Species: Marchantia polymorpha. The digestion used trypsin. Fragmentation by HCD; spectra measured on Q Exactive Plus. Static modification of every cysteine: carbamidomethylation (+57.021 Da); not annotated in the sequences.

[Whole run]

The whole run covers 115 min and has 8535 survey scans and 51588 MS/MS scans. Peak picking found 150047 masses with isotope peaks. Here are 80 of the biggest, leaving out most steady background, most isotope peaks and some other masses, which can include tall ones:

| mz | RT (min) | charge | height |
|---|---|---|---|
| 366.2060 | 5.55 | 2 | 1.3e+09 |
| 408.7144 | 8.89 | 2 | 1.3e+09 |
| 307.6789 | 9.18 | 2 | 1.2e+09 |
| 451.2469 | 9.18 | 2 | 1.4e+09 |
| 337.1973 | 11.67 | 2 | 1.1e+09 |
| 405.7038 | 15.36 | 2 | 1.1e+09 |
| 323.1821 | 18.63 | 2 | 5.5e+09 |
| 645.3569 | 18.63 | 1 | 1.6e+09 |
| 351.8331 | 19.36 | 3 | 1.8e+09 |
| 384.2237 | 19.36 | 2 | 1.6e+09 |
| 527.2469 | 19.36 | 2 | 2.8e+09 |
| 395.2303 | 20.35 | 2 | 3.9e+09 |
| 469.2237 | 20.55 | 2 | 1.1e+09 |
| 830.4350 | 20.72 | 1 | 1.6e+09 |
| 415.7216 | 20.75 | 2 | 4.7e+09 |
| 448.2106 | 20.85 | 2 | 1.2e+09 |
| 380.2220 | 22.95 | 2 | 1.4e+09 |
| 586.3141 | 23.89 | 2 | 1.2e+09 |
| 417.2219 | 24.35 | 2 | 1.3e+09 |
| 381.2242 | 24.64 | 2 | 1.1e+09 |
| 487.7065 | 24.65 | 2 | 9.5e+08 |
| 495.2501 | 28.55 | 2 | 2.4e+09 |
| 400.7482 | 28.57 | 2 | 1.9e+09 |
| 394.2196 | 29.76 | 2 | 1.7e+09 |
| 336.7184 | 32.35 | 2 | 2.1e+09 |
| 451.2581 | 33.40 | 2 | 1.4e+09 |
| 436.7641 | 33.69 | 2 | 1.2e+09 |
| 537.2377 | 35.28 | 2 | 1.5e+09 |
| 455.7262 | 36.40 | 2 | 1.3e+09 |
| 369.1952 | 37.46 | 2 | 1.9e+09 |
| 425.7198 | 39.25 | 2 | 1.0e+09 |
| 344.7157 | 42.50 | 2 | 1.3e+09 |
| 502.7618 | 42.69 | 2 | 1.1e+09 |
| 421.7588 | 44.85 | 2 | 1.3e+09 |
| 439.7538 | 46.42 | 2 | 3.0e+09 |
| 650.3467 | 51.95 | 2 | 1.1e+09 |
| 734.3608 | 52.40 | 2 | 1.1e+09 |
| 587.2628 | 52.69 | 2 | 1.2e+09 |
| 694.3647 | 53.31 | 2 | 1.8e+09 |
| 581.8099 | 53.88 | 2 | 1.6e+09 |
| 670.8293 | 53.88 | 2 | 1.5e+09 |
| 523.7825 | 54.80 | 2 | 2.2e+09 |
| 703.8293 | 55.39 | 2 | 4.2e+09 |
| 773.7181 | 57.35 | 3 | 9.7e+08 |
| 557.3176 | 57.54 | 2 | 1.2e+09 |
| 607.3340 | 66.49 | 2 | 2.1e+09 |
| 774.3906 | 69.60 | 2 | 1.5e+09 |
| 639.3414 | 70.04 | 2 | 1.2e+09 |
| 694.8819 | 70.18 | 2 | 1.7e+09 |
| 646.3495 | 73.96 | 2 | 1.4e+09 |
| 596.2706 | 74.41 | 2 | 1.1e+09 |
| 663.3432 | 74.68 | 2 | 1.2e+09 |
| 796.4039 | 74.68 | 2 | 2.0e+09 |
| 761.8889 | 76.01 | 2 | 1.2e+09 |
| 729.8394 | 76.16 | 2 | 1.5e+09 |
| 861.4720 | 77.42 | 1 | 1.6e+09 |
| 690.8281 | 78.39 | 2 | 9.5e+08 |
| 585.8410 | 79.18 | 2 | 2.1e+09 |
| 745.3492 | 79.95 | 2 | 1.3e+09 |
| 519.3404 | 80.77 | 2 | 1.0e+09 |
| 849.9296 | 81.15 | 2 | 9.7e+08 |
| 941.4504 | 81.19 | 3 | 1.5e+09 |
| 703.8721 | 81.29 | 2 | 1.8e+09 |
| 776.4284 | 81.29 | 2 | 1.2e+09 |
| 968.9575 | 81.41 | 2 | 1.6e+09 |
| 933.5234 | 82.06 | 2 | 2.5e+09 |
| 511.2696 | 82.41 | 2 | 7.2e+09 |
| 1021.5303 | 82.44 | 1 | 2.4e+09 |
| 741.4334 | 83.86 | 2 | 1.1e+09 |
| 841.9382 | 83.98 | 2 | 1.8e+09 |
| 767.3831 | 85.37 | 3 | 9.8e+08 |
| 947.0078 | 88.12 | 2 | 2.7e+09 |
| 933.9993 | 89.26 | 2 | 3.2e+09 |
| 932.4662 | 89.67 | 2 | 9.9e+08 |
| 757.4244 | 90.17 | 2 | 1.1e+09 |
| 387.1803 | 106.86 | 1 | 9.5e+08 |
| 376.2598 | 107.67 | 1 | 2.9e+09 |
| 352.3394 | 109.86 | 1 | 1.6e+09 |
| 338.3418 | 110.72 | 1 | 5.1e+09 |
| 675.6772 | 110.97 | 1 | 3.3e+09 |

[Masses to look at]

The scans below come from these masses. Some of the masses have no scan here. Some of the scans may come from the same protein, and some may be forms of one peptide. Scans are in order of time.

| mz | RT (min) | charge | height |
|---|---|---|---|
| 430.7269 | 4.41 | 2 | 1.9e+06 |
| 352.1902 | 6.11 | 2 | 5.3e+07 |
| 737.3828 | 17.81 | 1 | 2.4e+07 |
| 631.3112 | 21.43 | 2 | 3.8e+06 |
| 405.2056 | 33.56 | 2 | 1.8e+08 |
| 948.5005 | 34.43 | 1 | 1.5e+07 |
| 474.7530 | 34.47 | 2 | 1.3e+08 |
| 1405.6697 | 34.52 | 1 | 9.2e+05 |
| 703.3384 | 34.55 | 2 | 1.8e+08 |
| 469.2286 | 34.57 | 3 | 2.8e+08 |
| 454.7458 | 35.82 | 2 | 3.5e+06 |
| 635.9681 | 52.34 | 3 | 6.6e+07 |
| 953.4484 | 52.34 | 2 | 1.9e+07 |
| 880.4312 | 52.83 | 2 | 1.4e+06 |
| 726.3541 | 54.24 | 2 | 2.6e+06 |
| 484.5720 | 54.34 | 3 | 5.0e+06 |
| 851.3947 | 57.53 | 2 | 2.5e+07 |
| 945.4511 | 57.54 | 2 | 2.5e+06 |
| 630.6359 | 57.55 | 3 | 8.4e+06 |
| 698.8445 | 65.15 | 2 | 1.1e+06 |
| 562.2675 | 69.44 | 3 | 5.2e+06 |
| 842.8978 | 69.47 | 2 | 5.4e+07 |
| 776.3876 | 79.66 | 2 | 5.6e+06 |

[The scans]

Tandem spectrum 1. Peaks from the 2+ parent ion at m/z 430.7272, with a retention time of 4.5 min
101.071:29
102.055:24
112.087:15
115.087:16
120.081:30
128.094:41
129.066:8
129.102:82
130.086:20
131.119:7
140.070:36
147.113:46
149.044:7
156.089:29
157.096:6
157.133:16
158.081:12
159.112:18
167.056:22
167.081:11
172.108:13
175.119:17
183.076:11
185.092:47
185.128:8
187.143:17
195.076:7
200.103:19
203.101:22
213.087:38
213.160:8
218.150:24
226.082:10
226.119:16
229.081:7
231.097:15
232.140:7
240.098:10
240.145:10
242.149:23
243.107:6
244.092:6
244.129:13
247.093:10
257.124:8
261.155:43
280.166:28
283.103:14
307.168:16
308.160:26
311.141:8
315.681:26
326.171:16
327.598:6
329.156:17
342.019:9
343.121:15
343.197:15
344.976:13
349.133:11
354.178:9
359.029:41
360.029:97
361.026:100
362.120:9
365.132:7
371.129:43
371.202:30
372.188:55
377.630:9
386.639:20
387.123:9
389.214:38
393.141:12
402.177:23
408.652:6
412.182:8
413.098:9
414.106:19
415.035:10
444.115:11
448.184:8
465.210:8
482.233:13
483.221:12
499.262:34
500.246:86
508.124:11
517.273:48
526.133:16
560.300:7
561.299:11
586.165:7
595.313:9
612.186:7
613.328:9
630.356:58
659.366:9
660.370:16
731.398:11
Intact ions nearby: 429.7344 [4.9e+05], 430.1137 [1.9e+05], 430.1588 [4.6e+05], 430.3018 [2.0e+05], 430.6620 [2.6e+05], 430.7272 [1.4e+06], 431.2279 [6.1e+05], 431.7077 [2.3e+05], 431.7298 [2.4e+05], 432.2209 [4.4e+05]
Peptide matches:
1) ETLQQNK, probability 0.99
Protein: Histidine kinase/HSP90-like ATPase domain-containing protein (AXG93_4689s1050, A0A176WK91)
Assignments:
ion	m/z
Imm-Q	101.071
a1	102.055
y1-H2O	129.102
y1-NH3	130.086
y1	147.113
a2	203.101
b2-H2O	213.087
b2	231.097
y2-NH3	244.129
y2	261.155
y5-NH3(2+)	307.168
y5(2+)	315.681
b3-H2O	326.171
int(TLQ)	343.197
y3-H2O	371.202
y3-NH3	372.188
y3	389.214
y4-H2O	499.262
y4-NH3	500.246
y4	517.273
y5-NH3	613.328
y5	630.356
y6	731.398

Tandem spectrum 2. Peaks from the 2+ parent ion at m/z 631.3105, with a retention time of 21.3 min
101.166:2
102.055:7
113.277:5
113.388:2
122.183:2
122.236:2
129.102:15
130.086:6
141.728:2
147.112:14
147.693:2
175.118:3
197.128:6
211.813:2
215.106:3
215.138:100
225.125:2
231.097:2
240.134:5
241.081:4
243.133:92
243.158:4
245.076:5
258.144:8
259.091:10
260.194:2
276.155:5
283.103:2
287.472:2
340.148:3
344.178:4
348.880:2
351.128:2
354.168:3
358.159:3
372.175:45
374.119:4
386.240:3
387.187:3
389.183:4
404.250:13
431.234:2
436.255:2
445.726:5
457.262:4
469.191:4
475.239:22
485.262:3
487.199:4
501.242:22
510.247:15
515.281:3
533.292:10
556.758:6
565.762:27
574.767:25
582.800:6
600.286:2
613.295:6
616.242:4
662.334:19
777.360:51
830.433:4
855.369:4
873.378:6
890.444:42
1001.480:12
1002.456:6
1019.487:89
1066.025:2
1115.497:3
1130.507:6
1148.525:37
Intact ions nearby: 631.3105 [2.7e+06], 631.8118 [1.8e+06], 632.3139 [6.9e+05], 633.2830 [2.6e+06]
Peptide matches:
1) IEEIDEEKEK, probability 0.99
Protein: Histidine kinase/HSP90-like ATPase domain-containing protein (AXG93_4689s1050, A0A176WK91)
Assignments:
ion	m/z
Imm-E	102.055
y1-H2O	129.102
y1-NH3	130.086
y1	147.112
a2	215.138
b2-H2O	225.125
int(EE-CO)	231.097
int(EE-H2O)	241.081
b2	243.133
int(DE)	245.076
y2-H2O	258.144
int(EE)	259.091
y2	276.155
int(EID-H2O)	340.148
a3	344.178
b3-H2O	354.168
int(EID)	358.159
b3	372.175
int(DEE)	374.119
y3-H2O	386.240
int(EEK)	387.187
y6(2+)	389.183
y3	404.250
y7(2+)	445.726
a4	457.262
b4	485.262
int(EEID)	487.199
y8-H2O(2+)	501.242
y8(2+)	510.247
y4-H2O	515.281
y4	533.292
y9-H2O(2+)	565.762
y9(2+)	574.767
b5	600.286
y5	662.334
y6	777.360
y7	890.444
y8-H2O	1001.480
y8-NH3	1002.456
y8	1019.487
b9	1115.497
y9-H2O	1130.507
y9	1148.525

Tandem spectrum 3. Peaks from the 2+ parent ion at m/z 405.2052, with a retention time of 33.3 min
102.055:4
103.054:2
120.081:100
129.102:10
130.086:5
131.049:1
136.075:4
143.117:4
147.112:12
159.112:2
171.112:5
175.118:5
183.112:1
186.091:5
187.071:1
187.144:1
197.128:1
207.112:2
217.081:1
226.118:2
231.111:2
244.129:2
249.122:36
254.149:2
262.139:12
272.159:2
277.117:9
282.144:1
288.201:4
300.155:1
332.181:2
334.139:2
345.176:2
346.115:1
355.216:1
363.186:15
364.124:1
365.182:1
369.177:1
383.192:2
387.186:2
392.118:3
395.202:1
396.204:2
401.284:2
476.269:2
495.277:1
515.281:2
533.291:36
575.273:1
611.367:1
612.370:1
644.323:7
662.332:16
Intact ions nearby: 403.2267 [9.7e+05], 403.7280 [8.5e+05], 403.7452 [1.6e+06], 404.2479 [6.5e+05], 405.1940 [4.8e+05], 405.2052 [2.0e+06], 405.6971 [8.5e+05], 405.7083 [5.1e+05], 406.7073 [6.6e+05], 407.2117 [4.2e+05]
Peptide matches:
1) FEGLTDK, probability 0.99
Protein: Histidine kinase/HSP90-like ATPase domain-containing protein (AXG93_4689s1050, A0A176WK91)
Assignments:
ion	m/z
Imm-E	102.055
Imm-F	120.081
y1-H2O	129.102
y1-NH3	130.086
int(GL-CO)	143.117
y1	147.112
int(GL)	171.112
int(EG)	187.071
int(TD)	217.081
y2-H2O	244.129
a2	249.122
int(GLT-H2O)	254.149
y2	262.139
int(GLT)	272.159
b2	277.117
int(EGL-H2O)	282.144
int(EGL)	300.155
b3	334.139
y3-H2O	345.176
y3	363.186
int(GLTD)	387.186
y4	476.269
y5-H2O	515.281
y5	533.291
y6-H2O	644.323
y6	662.332

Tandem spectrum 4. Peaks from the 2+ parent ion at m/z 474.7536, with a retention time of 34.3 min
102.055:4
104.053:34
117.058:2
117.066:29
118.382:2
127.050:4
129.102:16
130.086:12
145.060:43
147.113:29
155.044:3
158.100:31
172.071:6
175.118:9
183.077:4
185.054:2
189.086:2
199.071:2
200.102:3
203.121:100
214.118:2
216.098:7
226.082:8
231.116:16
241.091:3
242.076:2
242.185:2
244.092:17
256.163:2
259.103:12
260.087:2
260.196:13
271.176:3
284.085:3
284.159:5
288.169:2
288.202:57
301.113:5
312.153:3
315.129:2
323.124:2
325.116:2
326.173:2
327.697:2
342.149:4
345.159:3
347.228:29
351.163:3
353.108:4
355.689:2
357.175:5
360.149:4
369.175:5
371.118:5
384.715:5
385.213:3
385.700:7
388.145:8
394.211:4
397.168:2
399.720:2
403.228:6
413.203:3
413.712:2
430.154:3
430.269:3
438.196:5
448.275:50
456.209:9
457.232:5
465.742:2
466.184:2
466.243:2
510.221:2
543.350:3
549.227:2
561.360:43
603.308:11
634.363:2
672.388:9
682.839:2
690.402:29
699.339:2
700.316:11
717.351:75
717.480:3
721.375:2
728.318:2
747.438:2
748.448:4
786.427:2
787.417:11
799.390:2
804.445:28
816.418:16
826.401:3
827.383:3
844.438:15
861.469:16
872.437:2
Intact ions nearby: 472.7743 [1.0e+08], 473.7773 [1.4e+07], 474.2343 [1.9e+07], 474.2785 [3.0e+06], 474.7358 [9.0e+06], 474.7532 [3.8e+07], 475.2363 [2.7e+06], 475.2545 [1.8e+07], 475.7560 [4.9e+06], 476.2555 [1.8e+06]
Peptide matches:
1) SGNELTSLK, probability 0.99
Protein: Histidine kinase/HSP90-like ATPase domain-containing protein (AXG93_4689s1050, A0A176WK91)
Assignments:
ion	m/z
Imm-E	102.055
a2	117.066
b2-H2O	127.050
y1-H2O	129.102
y1-NH3	130.086
b2	145.060
y1	147.113
int(GN)	172.071
int(TS)	189.086
int(NE-CO)	216.098
int(NE-H2O)	226.082
b3-H2O	241.091
b3-NH3	242.076
y2-H2O	242.185
int(NE)	244.092
b3	259.103
y2	260.196
int(GNE)	301.113
y3	347.228
int(NEL)	357.175
a4	360.149
b4-NH3	371.118
b4	388.145
y7-NH3(2+)	394.211
y4-H2O	430.269
y4	448.275
parent-NH3(2+)	466.243
y5-H2O	543.350
y5	561.360
y6-H2O	672.388
y6	690.402
y7-H2O	786.427
y7-NH3	787.417
y7	804.445
y8-NH3	844.438
y8	861.469

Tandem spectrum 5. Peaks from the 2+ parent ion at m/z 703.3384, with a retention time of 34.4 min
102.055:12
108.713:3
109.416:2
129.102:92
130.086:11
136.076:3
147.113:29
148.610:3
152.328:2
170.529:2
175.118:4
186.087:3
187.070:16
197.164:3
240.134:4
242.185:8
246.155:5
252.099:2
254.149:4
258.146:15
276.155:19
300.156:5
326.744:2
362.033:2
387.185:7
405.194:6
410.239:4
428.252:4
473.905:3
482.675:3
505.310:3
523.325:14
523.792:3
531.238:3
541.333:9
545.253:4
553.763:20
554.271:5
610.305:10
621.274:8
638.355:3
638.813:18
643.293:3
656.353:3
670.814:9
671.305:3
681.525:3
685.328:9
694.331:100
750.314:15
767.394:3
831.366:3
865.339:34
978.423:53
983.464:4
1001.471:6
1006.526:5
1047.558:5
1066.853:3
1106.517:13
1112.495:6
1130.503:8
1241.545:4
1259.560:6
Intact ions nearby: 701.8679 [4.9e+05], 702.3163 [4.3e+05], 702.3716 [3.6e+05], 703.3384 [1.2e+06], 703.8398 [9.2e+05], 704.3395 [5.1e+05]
Peptide matches:
1) EGLKLDESEEEK, probability 0.99
Protein: Histidine kinase/HSP90-like ATPase domain-containing protein (AXG93_4689s1050, A0A176WK91)
Assignments:
ion	m/z
a1	102.055
y1-H2O	129.102
y1-NH3	130.086
y1	147.113
b2	187.070
int(LK)	242.185
y2-H2O	258.146
y2	276.155
b3	300.156
y3-H2O	387.185
y3	405.194
b4-H2O	410.239
b4	428.252
b5-H2O	523.325
b5	541.333
y9-NH3(2+)	545.253
y9(2+)	553.763
y10(2+)	610.305
y5	621.274
b6-H2O	638.355
y11(2+)	638.813
b6	656.353
parent-H2O(2+)	694.331
y6	750.314
b7-H2O	767.394
y7	865.339
y8	978.423
b9-H2O	983.464
b9	1001.471
y9	1106.517
b10-H2O	1112.495
b10	1130.503
b11-H2O	1241.545
b11	1259.560

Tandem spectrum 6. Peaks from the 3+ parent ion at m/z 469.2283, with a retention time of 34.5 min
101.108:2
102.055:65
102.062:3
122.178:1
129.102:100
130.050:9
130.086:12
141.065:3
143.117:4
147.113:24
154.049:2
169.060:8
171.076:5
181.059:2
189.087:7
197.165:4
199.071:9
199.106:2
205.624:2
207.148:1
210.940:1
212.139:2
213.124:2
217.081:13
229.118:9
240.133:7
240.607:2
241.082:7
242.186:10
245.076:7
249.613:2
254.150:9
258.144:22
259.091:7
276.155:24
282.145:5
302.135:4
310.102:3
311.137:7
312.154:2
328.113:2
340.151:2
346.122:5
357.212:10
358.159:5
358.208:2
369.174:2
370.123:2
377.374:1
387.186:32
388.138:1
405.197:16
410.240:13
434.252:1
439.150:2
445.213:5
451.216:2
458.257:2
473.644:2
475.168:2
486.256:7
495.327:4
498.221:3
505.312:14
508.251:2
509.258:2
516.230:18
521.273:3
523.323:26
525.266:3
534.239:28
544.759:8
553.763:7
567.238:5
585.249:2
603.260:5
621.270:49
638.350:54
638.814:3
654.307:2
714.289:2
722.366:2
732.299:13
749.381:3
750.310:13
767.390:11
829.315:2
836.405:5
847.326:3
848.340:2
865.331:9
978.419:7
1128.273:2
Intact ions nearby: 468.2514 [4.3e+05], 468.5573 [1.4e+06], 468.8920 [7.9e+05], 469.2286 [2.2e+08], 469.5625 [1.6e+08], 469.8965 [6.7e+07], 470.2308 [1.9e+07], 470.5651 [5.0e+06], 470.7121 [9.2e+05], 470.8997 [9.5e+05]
Same neutral mass as scan 5, in a different charge state and at about the same time. The peaks in common include scan 5's y2, y3, y5, y6, y7, y8, y9(2+) and y11(2+).
Peptide matches:
1) EGLKLDESEEEK, probability 0.99
Protein: Histidine kinase/HSP90-like ATPase domain-containing protein (AXG93_4689s1050, A0A176WK91)
Assignments:
ion	m/z
Imm-K	101.108
a1	102.055
y1-H2O	129.102
y1-NH3	130.086
y1	147.113
b2-H2O	169.060
int(ES-CO)	189.087
int(ES-H2O)	199.071
b4-H2O(2+)	205.624
int(ES)	217.081
int(LD)	229.118
int(EE-H2O)	241.082
int(LK)	242.186
int(DE)	245.076
y2-H2O	258.144
int(EE)	259.091
y2	276.155
b3-H2O	282.145
y5-H2O(2+)	302.135
y5(2+)	311.137
int(ESE-H2O)	328.113
int(LDE-H2O)	340.151
int(ESE)	346.122
int(KLD)	357.212
int(LDE)	358.159
y3-H2O	387.186
y3	405.197
b4-H2O	410.240
int(ESEE)	475.168
int(KLDE)	486.256
y4-H2O	516.230
b5-H2O	523.323
y4	534.239
y9-H2O(2+)	544.759
y9(2+)	553.763
y5-H2O	603.260
y5	621.270
b6-H2O	638.350
y11(2+)	638.814
y6-H2O	732.299
y6	750.310
b7-H2O	767.390
y7-H2O	847.326
y7	865.331
y8	978.419

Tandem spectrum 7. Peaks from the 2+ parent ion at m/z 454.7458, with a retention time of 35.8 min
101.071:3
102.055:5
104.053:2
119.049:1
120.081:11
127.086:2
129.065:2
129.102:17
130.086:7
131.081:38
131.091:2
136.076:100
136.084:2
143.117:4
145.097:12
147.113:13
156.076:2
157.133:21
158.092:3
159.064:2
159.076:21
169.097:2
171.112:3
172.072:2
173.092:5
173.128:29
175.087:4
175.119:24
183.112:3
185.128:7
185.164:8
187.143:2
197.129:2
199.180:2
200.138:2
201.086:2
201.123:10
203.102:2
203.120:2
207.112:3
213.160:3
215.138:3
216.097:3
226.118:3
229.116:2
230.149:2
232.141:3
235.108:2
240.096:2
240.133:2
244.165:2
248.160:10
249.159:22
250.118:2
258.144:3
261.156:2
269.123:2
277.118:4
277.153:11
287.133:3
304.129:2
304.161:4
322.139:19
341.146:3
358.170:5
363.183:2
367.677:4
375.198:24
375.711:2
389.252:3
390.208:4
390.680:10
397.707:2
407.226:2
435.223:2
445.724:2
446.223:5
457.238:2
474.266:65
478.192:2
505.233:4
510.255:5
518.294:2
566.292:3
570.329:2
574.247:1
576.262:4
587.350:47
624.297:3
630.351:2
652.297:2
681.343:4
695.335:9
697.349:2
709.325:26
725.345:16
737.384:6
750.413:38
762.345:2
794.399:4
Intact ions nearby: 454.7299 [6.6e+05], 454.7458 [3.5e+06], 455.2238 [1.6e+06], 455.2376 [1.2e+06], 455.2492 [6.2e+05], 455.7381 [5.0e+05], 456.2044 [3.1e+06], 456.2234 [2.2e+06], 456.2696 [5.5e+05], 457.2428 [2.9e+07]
Peptide matches:
1) SAYLVAER, probability 0.99
Protein: Histidine kinase/HSP90-like ATPase domain-containing protein (AXG93_4689s1050, A0A176WK91)
Assignments:
ion	m/z
Imm-E	102.055
a2	131.081
Imm-Y	136.076
int(VA-CO)	143.117
y1-NH3	158.092
b2	159.076
int(VA)	171.112
int(AE-CO)	173.092
y1	175.119
int(LV-CO)	185.164
int(AE)	201.086
int(AY-CO)	207.112
int(LV)	213.160
int(AY)	235.108
int(YL-CO)	249.159
int(YL)	277.153
y2-NH3	287.133
b3-H2O	304.129
y2	304.161
b3	322.139
y3-NH3	358.170
y3	375.198
y6(2+)	375.711
a4	407.226
b4	435.223
y4-NH3	457.238
y4	474.266
y5-NH3	570.329
y5	587.350
y6	750.413

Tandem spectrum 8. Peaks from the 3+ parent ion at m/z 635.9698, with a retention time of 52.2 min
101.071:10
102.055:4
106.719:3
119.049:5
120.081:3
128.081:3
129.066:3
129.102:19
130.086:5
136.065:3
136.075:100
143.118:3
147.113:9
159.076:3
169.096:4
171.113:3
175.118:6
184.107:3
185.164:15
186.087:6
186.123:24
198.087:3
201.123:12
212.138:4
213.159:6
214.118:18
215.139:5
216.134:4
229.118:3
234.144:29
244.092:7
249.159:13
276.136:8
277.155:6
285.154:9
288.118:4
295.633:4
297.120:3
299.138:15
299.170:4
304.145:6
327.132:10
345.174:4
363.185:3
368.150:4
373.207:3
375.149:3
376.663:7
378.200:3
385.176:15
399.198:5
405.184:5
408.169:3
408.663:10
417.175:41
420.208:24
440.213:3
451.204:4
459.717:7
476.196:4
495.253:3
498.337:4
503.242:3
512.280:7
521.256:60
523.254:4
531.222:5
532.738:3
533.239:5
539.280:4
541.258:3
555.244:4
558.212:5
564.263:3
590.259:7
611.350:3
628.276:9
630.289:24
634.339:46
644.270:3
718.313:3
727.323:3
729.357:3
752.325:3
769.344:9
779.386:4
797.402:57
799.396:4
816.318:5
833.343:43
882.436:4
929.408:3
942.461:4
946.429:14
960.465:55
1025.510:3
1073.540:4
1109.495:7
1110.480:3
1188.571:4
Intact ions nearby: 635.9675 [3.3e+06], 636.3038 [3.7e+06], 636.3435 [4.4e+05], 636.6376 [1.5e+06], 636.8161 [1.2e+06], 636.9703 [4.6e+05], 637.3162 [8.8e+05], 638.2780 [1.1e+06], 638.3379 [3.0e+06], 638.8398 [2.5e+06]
Peptide matches:
1) M(ox)KEGQQDIYYITGESK, probability 0.99
Protein: Histidine kinase/HSP90-like ATPase domain-containing protein (AXG93_4689s1050, A0A176WK91)
Assignments:
ion	m/z
Imm-Q	101.071
Imm-E	102.055
y1-H2O	129.102
y1-NH3	130.086
Imm-Y	136.075
y1	147.113
int(TG)	159.076
int(GQ)	186.087
int(DI-CO)	201.123
b2-CH4SO	212.138
int(IT)	215.139
y2-H2O	216.134
int(DI)	229.118
y2	234.144
int(QD)	244.092
int(IY-CO)	249.159
b2	276.136
int(IY)	277.155
int(TGE)	288.118
b5(2+)	295.633
int(YY-CO)	299.138
int(YY)	327.132
y3-H2O	345.174
y3	363.185
int(TGES)	375.149
int(YIT)	378.200
b3	405.184
b7-H2O(2+)	408.169
b7-NH3(2+)	408.663
b7(2+)	417.175
y4	420.208
int(IYY)	440.213
y5-H2O	503.242
y5	521.256
b9(2+)	555.244
b5	590.259
parent-NH3(3+)	630.289
y6	634.339
b6	718.313
b7-CH4SO	769.344
y7-H2O	779.386
y7	797.402
b7-NH3	816.318
b7	833.343
b8-NH3	929.408
y8-H2O	942.461
b8	946.429
y8	960.465
y9	1073.540
b9	1109.495
y10	1188.571

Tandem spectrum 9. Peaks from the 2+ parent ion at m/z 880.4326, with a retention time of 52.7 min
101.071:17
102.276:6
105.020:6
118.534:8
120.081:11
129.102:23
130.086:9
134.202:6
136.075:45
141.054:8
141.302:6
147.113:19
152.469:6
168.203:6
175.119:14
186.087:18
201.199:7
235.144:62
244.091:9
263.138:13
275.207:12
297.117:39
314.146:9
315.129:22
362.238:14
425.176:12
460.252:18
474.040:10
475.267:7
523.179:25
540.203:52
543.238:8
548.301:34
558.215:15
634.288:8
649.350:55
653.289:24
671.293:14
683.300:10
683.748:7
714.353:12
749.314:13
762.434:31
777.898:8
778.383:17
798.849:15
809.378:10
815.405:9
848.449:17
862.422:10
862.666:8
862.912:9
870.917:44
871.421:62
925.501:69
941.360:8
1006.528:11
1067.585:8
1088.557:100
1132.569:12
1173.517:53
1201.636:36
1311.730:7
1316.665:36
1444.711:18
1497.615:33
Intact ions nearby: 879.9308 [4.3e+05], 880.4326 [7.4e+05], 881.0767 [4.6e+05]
Peptide matches:
1) EGQQDIYYITGESKK via the M+1 peak, probability 0.99
Protein: Histidine kinase/HSP90-like ATPase domain-containing protein (AXG93_4689s1050, A0A176WK91)
Assignments:
ion	m/z
Imm-Q	101.071
y1-H2O	129.102
y1-NH3	130.086
Imm-Y	136.075
y1	147.113
int(GQ)	186.087
int(QD)	244.091
y2	275.207
b3-H2O	297.117
int(GQQ)	314.146
b3	315.129
y3	362.238
b4-H2O	425.176
b5-H2O	540.203
y5	548.301
b5	558.215
y6	649.350
b6-H2O	653.289
b6	671.293
y12-NH3(2+)	714.353
y7	762.434
y13-H2O(2+)	777.898
y13-NH3(2+)	778.383
y14(2+)	815.405
parent-H2O(2+)	870.917
parent-NH3(2+)	871.421
y8	925.501
y9	1088.557
y10	1201.636
y11	1316.665
y12	1444.711

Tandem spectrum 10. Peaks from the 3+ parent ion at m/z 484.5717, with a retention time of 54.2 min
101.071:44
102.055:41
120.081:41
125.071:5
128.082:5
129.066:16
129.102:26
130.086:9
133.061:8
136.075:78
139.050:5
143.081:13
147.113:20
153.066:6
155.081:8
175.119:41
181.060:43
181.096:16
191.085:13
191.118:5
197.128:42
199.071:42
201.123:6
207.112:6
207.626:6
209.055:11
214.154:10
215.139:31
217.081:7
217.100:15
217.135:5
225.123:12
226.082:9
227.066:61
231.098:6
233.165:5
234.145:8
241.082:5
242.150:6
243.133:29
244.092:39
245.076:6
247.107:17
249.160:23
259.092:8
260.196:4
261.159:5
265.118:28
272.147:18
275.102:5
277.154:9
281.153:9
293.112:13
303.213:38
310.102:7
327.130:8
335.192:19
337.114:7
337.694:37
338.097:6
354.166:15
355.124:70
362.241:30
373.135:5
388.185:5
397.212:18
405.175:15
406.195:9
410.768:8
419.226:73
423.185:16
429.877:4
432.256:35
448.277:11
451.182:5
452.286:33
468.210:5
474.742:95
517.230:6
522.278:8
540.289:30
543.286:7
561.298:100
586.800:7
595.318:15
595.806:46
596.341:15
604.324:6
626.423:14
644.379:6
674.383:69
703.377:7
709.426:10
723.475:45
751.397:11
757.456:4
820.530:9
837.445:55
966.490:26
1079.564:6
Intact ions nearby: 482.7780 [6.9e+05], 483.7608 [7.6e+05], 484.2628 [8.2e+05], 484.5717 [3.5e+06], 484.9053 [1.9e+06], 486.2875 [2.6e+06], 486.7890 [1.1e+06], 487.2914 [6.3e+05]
Peptide matches:
1) EDQLEYLEEKR, probability 0.99
Protein: Histidine kinase/HSP90-like ATPase domain-containing protein (AXG93_4689s1050, A0A176WK91)
Assignments:
ion	m/z
Imm-Q	101.071
a1	102.055
Imm-Y	136.075
y1	175.119
y3-H2O(2+)	207.626
int(QL-CO)	214.154
int(LE-CO)	215.139
a2	217.081
int(LE-H2O)	225.123
b2-H2O	227.066
int(EE-CO)	231.098
int(EE-H2O)	241.082
int(QL)	242.150
int(LE)	243.133
int(DQ)	244.092
b2	245.076
int(YL-CO)	249.160
int(EE)	259.092
int(EY-CO)	265.118
y4-H2O(2+)	272.147
int(EY-H2O)	275.102
int(YL)	277.154
y4(2+)	281.153
int(EY)	293.112
y2	303.213
y5(2+)	337.694
b3-H2O	355.124
b3	373.135
int(LEY-H2O)	388.185
int(LEY)	406.195
y6(2+)	419.226
y3	432.256
b4-H2O	468.210
y7-H2O(2+)	474.742
y8(2+)	540.289
y4-H2O	543.286
y4	561.298
y9-H2O(2+)	595.318
y9-NH3(2+)	595.806
y9(2+)	604.324
y5	674.383
y6	837.445
y7	966.490
y8	1079.564

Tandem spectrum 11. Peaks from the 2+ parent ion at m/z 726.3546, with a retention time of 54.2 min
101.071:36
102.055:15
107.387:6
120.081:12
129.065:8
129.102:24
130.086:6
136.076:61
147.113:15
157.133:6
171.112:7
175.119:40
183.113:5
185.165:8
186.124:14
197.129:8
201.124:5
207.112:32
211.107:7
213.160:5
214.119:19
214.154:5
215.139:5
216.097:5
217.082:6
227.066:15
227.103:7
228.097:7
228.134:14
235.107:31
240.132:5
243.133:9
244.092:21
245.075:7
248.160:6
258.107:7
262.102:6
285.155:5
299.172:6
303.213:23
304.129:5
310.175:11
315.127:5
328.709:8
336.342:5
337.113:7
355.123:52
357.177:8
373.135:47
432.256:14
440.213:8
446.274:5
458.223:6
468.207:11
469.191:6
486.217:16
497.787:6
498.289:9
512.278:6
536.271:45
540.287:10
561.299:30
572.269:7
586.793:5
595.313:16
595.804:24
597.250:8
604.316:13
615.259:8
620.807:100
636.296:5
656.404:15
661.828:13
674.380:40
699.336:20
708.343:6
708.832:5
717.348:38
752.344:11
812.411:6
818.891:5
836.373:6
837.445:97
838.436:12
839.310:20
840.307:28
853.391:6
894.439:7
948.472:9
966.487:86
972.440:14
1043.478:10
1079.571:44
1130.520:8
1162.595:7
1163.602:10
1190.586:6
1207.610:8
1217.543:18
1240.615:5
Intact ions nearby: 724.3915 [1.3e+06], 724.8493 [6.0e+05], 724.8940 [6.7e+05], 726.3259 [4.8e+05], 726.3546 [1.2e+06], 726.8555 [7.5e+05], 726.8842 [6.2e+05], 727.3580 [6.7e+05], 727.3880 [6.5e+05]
The same neutral mass as scan 10, in a different charge state and at about the same time. Shared peaks include scan 10's y3, y4, y5, y6, y7, y8, y8(2+) and y9(2+).
Peptide matches:
1) EDQLEYLEEKR, probability 0.99
Protein: Histidine kinase/HSP90-like ATPase domain-containing protein (AXG93_4689s1050, A0A176WK91)
Assignments:
ion	m/z
Imm-Q	101.071
a1	102.055
Imm-Y	136.076
y1	175.119
int(LE-CO)	215.139
int(DQ-CO)	216.097
a2	217.082
b2-H2O	227.066
int(LE)	243.133
int(DQ)	244.092
b2	245.075
y2	303.213
b3-H2O	355.123
int(DQL)	357.177
b3	373.135
y3	432.256
a4	458.223
b4-H2O	468.207
b4-NH3	469.191
b4	486.217
y8(2+)	540.287
y4	561.299
y9-H2O(2+)	595.313
y9-NH3(2+)	595.804
b5-H2O	597.250
y9(2+)	604.316
b5	615.259
y10(2+)	661.828
y5	674.380
parent-H2O(2+)	717.348
y6	837.445
y7-H2O	948.472
y7	966.487
y8	1079.571

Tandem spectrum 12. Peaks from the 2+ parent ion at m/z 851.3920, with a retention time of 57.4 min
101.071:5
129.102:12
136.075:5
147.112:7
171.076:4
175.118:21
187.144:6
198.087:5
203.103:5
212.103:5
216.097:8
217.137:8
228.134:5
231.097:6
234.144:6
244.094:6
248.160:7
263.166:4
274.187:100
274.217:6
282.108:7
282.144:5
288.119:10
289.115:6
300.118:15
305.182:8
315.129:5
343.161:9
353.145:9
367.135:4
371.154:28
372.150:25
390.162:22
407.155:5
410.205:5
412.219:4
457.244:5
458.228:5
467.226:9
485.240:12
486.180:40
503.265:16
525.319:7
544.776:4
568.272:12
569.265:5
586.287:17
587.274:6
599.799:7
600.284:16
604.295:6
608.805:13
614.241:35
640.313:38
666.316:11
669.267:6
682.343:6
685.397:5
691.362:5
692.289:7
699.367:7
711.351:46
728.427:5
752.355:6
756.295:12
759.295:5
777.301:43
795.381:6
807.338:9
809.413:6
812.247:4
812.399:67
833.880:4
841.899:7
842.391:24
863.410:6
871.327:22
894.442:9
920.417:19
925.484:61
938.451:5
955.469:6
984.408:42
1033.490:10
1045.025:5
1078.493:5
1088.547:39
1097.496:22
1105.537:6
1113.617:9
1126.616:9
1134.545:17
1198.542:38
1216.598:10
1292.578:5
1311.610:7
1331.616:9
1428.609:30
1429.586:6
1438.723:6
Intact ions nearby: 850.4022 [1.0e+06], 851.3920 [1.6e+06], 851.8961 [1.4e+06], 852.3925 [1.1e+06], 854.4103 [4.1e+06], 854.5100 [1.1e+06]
Peptide matches:
1) SSNTLTIIDSGCGM(ox)TK via the M+1 peak, probability 0.90
Protein: Histidine kinase/HSP90-like ATPase domain-containing protein (AXG93_4689s1050, A0A176WK91)
Assignments:
ion	m/z
y1-H2O	129.102
y1	147.112
y2	248.160
b3	289.115
b4-H2O	372.150
b4	390.162
b5-H2O	485.240
b6-H2O	586.287
b6-NH3	587.274
b6	604.295
y6	669.267
b7-H2O	699.367
y7	756.295
parent-H2O(2+)	841.899
parent-NH3(2+)	842.391
y8	871.327
y9-CH4SO	920.417
y9	984.408
y10-CH4SO	1033.490
y10	1097.496
y11-CH4SO	1134.545
y11	1198.542
y12	1311.610

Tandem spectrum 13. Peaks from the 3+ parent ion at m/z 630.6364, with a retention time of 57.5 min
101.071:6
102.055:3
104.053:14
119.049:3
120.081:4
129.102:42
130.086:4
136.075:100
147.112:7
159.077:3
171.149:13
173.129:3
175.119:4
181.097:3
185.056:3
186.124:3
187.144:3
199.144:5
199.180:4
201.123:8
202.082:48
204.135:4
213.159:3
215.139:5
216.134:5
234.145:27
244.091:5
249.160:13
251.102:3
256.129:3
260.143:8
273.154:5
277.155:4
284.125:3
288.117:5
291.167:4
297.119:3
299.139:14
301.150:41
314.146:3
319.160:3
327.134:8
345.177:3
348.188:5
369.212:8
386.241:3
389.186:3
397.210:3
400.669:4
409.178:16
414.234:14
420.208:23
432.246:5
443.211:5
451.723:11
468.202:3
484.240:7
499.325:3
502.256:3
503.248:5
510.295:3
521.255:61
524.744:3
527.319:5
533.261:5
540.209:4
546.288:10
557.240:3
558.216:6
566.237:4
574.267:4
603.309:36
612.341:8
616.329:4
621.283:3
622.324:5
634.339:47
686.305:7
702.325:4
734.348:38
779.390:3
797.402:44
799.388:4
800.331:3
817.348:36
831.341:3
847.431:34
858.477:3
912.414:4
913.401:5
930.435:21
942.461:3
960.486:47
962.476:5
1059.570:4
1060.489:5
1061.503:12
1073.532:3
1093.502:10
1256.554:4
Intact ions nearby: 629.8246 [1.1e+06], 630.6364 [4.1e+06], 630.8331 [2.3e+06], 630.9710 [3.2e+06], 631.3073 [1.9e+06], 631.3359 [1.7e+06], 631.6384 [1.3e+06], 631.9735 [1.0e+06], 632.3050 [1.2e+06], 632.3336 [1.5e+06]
Compared with scan 8, the neutral mass is about 16.00 Da lighter. Recurring here: scan 8's y1, y2, y4, y5, y6 and y7. Shifted by that mass: scan 8's b2 to 260.143, b3 to 389.186, b5 to 574.267, b6 to 702.325, b7 to 817.348.
Peptide matches:
1) MKEGQQDIYYITGESK, probability 0.99
Protein: Histidine kinase/HSP90-like ATPase domain-containing protein (AXG93_4689s1050, A0A176WK91)
Assignments:
ion	m/z
Imm-Q	101.071
Imm-E	102.055
Imm-M	104.053
y1-H2O	129.102
y1-NH3	130.086
Imm-Y	136.075
y1	147.112
int(TG)	159.077
int(IT-CO)	187.144
int(IT)	215.139
y2-H2O	216.134
y2	234.145
int(QD)	244.091
int(IY-CO)	249.160
b2	260.143
int(IY)	277.155
int(TGE)	288.117
int(YY-CO)	299.139
int(GQQ)	314.146
int(YY)	327.134
y3-H2O	345.177
b3	389.186
b7-NH3(2+)	400.669
b7(2+)	409.178
y4	420.208
y5-H2O	503.248
y5	521.255
b5-NH3	557.240
b5	574.267
y6-H2O	616.329
y6	634.339
b6	702.325
y7-H2O	779.390
y7	797.402
b7-NH3	800.331
b7	817.348
b8-H2O	912.414
b8-NH3	913.401
b8	930.435
y8-H2O	942.461
b9	1093.502
b10	1256.554

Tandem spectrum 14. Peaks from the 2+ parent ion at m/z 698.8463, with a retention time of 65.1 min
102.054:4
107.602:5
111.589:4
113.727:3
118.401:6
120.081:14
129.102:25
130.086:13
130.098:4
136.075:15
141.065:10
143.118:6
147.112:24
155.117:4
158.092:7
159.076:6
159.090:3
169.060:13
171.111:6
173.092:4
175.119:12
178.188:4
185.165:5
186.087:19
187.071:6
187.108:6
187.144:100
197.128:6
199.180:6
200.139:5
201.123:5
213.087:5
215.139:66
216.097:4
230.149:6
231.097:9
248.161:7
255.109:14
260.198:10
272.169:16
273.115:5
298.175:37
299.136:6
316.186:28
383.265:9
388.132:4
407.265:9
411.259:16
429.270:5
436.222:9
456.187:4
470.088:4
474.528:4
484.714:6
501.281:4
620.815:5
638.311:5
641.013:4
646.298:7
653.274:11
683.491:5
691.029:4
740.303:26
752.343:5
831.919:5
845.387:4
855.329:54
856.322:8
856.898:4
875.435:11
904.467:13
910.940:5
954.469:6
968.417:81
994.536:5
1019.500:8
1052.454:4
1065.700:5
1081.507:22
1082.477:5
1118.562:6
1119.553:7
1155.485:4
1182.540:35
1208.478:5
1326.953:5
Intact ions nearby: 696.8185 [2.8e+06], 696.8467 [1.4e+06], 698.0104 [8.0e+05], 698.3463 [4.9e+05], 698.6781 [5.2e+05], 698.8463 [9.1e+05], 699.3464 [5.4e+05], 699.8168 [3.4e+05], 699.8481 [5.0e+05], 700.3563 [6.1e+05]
Peptide matches:
1) TLTIIDSGCGMTK, probability 0.99
Protein: Histidine kinase/HSP90-like ATPase domain-containing protein (AXG93_4689s1050, A0A176WK91)
Assignments:
ion	m/z
y1-H2O	129.102
y1-NH3	130.086
y1	147.112
a2	187.144
b2-H2O	197.128
b2	215.139
y2-H2O	230.149
y2	248.161
b3-H2O	298.175
b3	316.186
b4-H2O	411.259
b4	429.270
y4	436.222
y9(2+)	484.714
y6	653.274
y7	740.303
y8	855.329
y9	968.417
y10	1081.507
y11	1182.540

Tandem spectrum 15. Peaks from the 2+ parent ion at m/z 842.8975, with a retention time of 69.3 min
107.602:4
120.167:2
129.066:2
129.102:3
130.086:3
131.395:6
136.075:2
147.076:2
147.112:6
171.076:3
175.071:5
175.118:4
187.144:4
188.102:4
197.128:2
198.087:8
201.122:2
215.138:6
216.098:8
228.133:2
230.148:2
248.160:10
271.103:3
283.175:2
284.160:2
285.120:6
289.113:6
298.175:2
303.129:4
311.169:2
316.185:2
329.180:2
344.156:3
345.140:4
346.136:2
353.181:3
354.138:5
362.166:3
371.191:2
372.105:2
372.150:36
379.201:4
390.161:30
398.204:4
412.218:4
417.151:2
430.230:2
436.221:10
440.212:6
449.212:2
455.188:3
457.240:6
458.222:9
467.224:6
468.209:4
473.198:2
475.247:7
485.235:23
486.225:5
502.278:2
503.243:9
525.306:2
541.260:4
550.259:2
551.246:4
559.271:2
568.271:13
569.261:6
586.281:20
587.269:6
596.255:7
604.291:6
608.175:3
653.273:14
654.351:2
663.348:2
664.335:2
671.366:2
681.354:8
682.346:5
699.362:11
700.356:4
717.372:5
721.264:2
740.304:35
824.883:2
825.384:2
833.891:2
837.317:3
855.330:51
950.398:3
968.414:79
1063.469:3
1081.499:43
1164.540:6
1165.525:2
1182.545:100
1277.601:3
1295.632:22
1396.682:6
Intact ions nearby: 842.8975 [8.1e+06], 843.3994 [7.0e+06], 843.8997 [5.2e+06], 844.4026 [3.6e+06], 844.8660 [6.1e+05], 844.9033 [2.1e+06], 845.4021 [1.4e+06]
Relative to scan 14, the neutral mass is about 288.10 Da heavier. Shared peaks include that scan's y2, y4, y6, y7, y8, y9, y10 and y11. Shifted by that mass: scan 14's b2 to 503.243 (b5 here), b3 to 604.291 (b6 here), b4 to 717.372 (b7 here).
Peptide matches:
1) SSNTLTIIDSGCGMTK, probability 0.99
Protein: Histidine kinase/HSP90-like ATPase domain-containing protein (AXG93_4689s1050, A0A176WK91)
Assignments:
ion	m/z
y1-H2O	129.102
y1-NH3	130.086
a2	147.076
y1	147.112
b2	175.071
int(TL-CO)	187.144
int(NT-CO)	188.102
int(TL-H2O)	197.128
int(NT-H2O)	198.087
int(TL)	215.138
int(NT)	216.098
y2-H2O	230.148
y2	248.160
b3-H2O	271.103
int(SNT-H2O)	285.120
b3	289.113
int(TLT-H2O)	298.175
int(SNT)	303.129
int(NTL-H2O)	311.169
int(TLT)	316.185
int(NTL)	329.180
a4	362.166
b4-H2O	372.150
y3	379.201
b4	390.161
int(NTLT)	430.230
y4	436.221
a5	475.247
b5-H2O	485.235
b5	503.243
b6-H2O	586.281
b6-NH3	587.269
y5	596.255
b6	604.291
y6	653.273
b7-H2O	699.362
b7	717.372
y7	740.304
parent-H2O(2+)	833.891
y8-H2O	837.317
y8	855.330
y9-H2O	950.398
y9	968.414
y10	1081.499
y11-H2O	1164.540
y11-NH3	1165.525
y11	1182.545
y12	1295.632
y13	1396.682

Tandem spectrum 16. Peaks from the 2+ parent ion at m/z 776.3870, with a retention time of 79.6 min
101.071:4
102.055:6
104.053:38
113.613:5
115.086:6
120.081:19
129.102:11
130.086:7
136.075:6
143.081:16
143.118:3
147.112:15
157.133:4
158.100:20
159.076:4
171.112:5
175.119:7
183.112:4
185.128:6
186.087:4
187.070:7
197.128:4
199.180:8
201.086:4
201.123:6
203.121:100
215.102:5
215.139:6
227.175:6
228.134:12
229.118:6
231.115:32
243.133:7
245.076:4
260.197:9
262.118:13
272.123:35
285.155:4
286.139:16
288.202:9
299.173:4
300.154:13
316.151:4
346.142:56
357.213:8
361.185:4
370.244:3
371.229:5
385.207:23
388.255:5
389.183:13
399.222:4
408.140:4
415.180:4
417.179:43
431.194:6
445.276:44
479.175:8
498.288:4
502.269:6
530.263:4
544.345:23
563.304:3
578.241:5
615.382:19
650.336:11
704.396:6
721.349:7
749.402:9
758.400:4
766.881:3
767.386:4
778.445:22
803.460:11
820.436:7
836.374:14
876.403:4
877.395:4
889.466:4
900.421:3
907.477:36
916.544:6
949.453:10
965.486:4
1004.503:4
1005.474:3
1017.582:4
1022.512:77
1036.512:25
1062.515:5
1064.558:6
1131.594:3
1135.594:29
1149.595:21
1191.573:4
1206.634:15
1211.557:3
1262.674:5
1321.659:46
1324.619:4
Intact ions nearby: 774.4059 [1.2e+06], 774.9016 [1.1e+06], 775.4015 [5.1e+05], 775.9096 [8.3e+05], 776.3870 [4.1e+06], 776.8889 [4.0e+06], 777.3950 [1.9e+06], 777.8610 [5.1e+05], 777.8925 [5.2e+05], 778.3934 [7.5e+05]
Peptide matches:
1) MVDAIDEYAVGQLK, probability 0.99
Protein: Histidine kinase/HSP90-like ATPase domain-containing protein (AXG93_4689s1050, A0A176WK91)
Assignments:
ion	m/z
Imm-Q	101.071
Imm-E	102.055
Imm-M	104.053
y1-H2O	129.102
y1-NH3	130.086
Imm-Y	136.075
int(AV-CO)	143.118
y1	147.112
int(AI-CO)	157.133
int(DA-CO)	159.076
int(AV)	171.112
int(AI)	185.128
int(GQ)	186.087
int(DA)	187.070
int(ID-CO)	201.123
a2	203.121
int(VD)	215.102
int(AVG)	228.134
int(ID)	229.118
b2	231.115
int(DE)	245.076
y2	260.197
int(VGQ)	285.155
int(VDA)	286.139
int(GQL)	299.173
int(DAI)	300.154
b3	346.142
y3-H2O	370.244
y3-NH3	371.229
y3	388.255
a4	389.183
int(VDAI)	399.222
int(DEY)	408.140
int(DAID)	415.180
b4	417.179
y4	445.276
int(DEYA)	479.175
a5	502.269
b5	530.263
y5	544.345
y6	615.382
parent-H2O(2+)	767.386
y7	778.445
y8	907.477
y9-H2O	1004.503
y9	1022.512
y10	1135.594
y11	1206.634
y12	1321.659

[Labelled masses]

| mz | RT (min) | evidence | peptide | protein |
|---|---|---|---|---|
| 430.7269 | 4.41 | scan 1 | ETLQQNK | Histidine kinase/HSP90-like ATPase domain-containing protein (A0A176WK91) |
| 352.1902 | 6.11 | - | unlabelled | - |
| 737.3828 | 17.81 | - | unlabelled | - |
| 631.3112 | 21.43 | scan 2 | IEEIDEEKEK | Histidine kinase/HSP90-like ATPase domain-containing protein (A0A176WK91) |
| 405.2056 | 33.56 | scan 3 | FEGLTDK | Histidine kinase/HSP90-like ATPase domain-containing protein (A0A176WK91) |
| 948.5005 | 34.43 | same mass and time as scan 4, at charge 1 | SGNELTSLK | Histidine kinase/HSP90-like ATPase domain-containing protein (A0A176WK91) |
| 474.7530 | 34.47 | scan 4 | SGNELTSLK | Histidine kinase/HSP90-like ATPase domain-containing protein (A0A176WK91) |
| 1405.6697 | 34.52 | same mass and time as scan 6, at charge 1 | EGLKLDESEEEK | Histidine kinase/HSP90-like ATPase domain-containing protein (A0A176WK91) |
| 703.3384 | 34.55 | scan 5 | EGLKLDESEEEK | Histidine kinase/HSP90-like ATPase domain-containing protein (A0A176WK91) |
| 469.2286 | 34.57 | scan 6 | EGLKLDESEEEK | Histidine kinase/HSP90-like ATPase domain-containing protein (A0A176WK91) |
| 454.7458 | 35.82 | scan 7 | SAYLVAER | Histidine kinase/HSP90-like ATPase domain-containing protein (A0A176WK91) |
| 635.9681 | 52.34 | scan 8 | M(ox)KEGQQDIYYITGESK | Histidine kinase/HSP90-like ATPase domain-containing protein (A0A176WK91) |
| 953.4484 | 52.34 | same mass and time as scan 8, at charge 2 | M(ox)KEGQQDIYYITGESK | Histidine kinase/HSP90-like ATPase domain-containing protein (A0A176WK91) |
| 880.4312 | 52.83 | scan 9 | EGQQDIYYITGESKK via the M+1 peak | Histidine kinase/HSP90-like ATPase domain-containing protein (A0A176WK91) |
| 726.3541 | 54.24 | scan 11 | EDQLEYLEEKR | Histidine kinase/HSP90-like ATPase domain-containing protein (A0A176WK91) |
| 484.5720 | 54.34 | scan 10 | EDQLEYLEEKR | Histidine kinase/HSP90-like ATPase domain-containing protein (A0A176WK91) |
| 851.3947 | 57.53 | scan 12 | SSNTLTIIDSGCGM(ox)TK via the M+1 peak | Histidine kinase/HSP90-like ATPase domain-containing protein (A0A176WK91) |
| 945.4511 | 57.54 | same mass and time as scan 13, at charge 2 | MKEGQQDIYYITGESK | Histidine kinase/HSP90-like ATPase domain-containing protein (A0A176WK91) |
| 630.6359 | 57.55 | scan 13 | MKEGQQDIYYITGESK | Histidine kinase/HSP90-like ATPase domain-containing protein (A0A176WK91) |
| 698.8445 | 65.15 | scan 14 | TLTIIDSGCGMTK | Histidine kinase/HSP90-like ATPase domain-containing protein (A0A176WK91) |
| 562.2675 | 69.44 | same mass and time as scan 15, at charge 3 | SSNTLTIIDSGCGMTK | Histidine kinase/HSP90-like ATPase domain-containing protein (A0A176WK91) |
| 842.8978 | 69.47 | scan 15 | SSNTLTIIDSGCGMTK | Histidine kinase/HSP90-like ATPase domain-containing protein (A0A176WK91) |
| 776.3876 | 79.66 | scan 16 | MVDAIDEYAVGQLK | Histidine kinase/HSP90-like ATPase domain-containing protein (A0A176WK91) |

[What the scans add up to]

- Scans 1, 2, 3, 4, 5, 6, 7, 8, 9, 10, 11, 12, 13, 14, 15 and 16: 12 peptides of Histidine kinase/HSP90-like ATPase domain-containing protein (AXG93_4689s1050, A0A176WK91). These scans cover residues 54-60, 78-93, 133-140, 186-196, 239-248, 376-382, 445-453, 459-475, 496-509 and 522-533 of its 703 residues.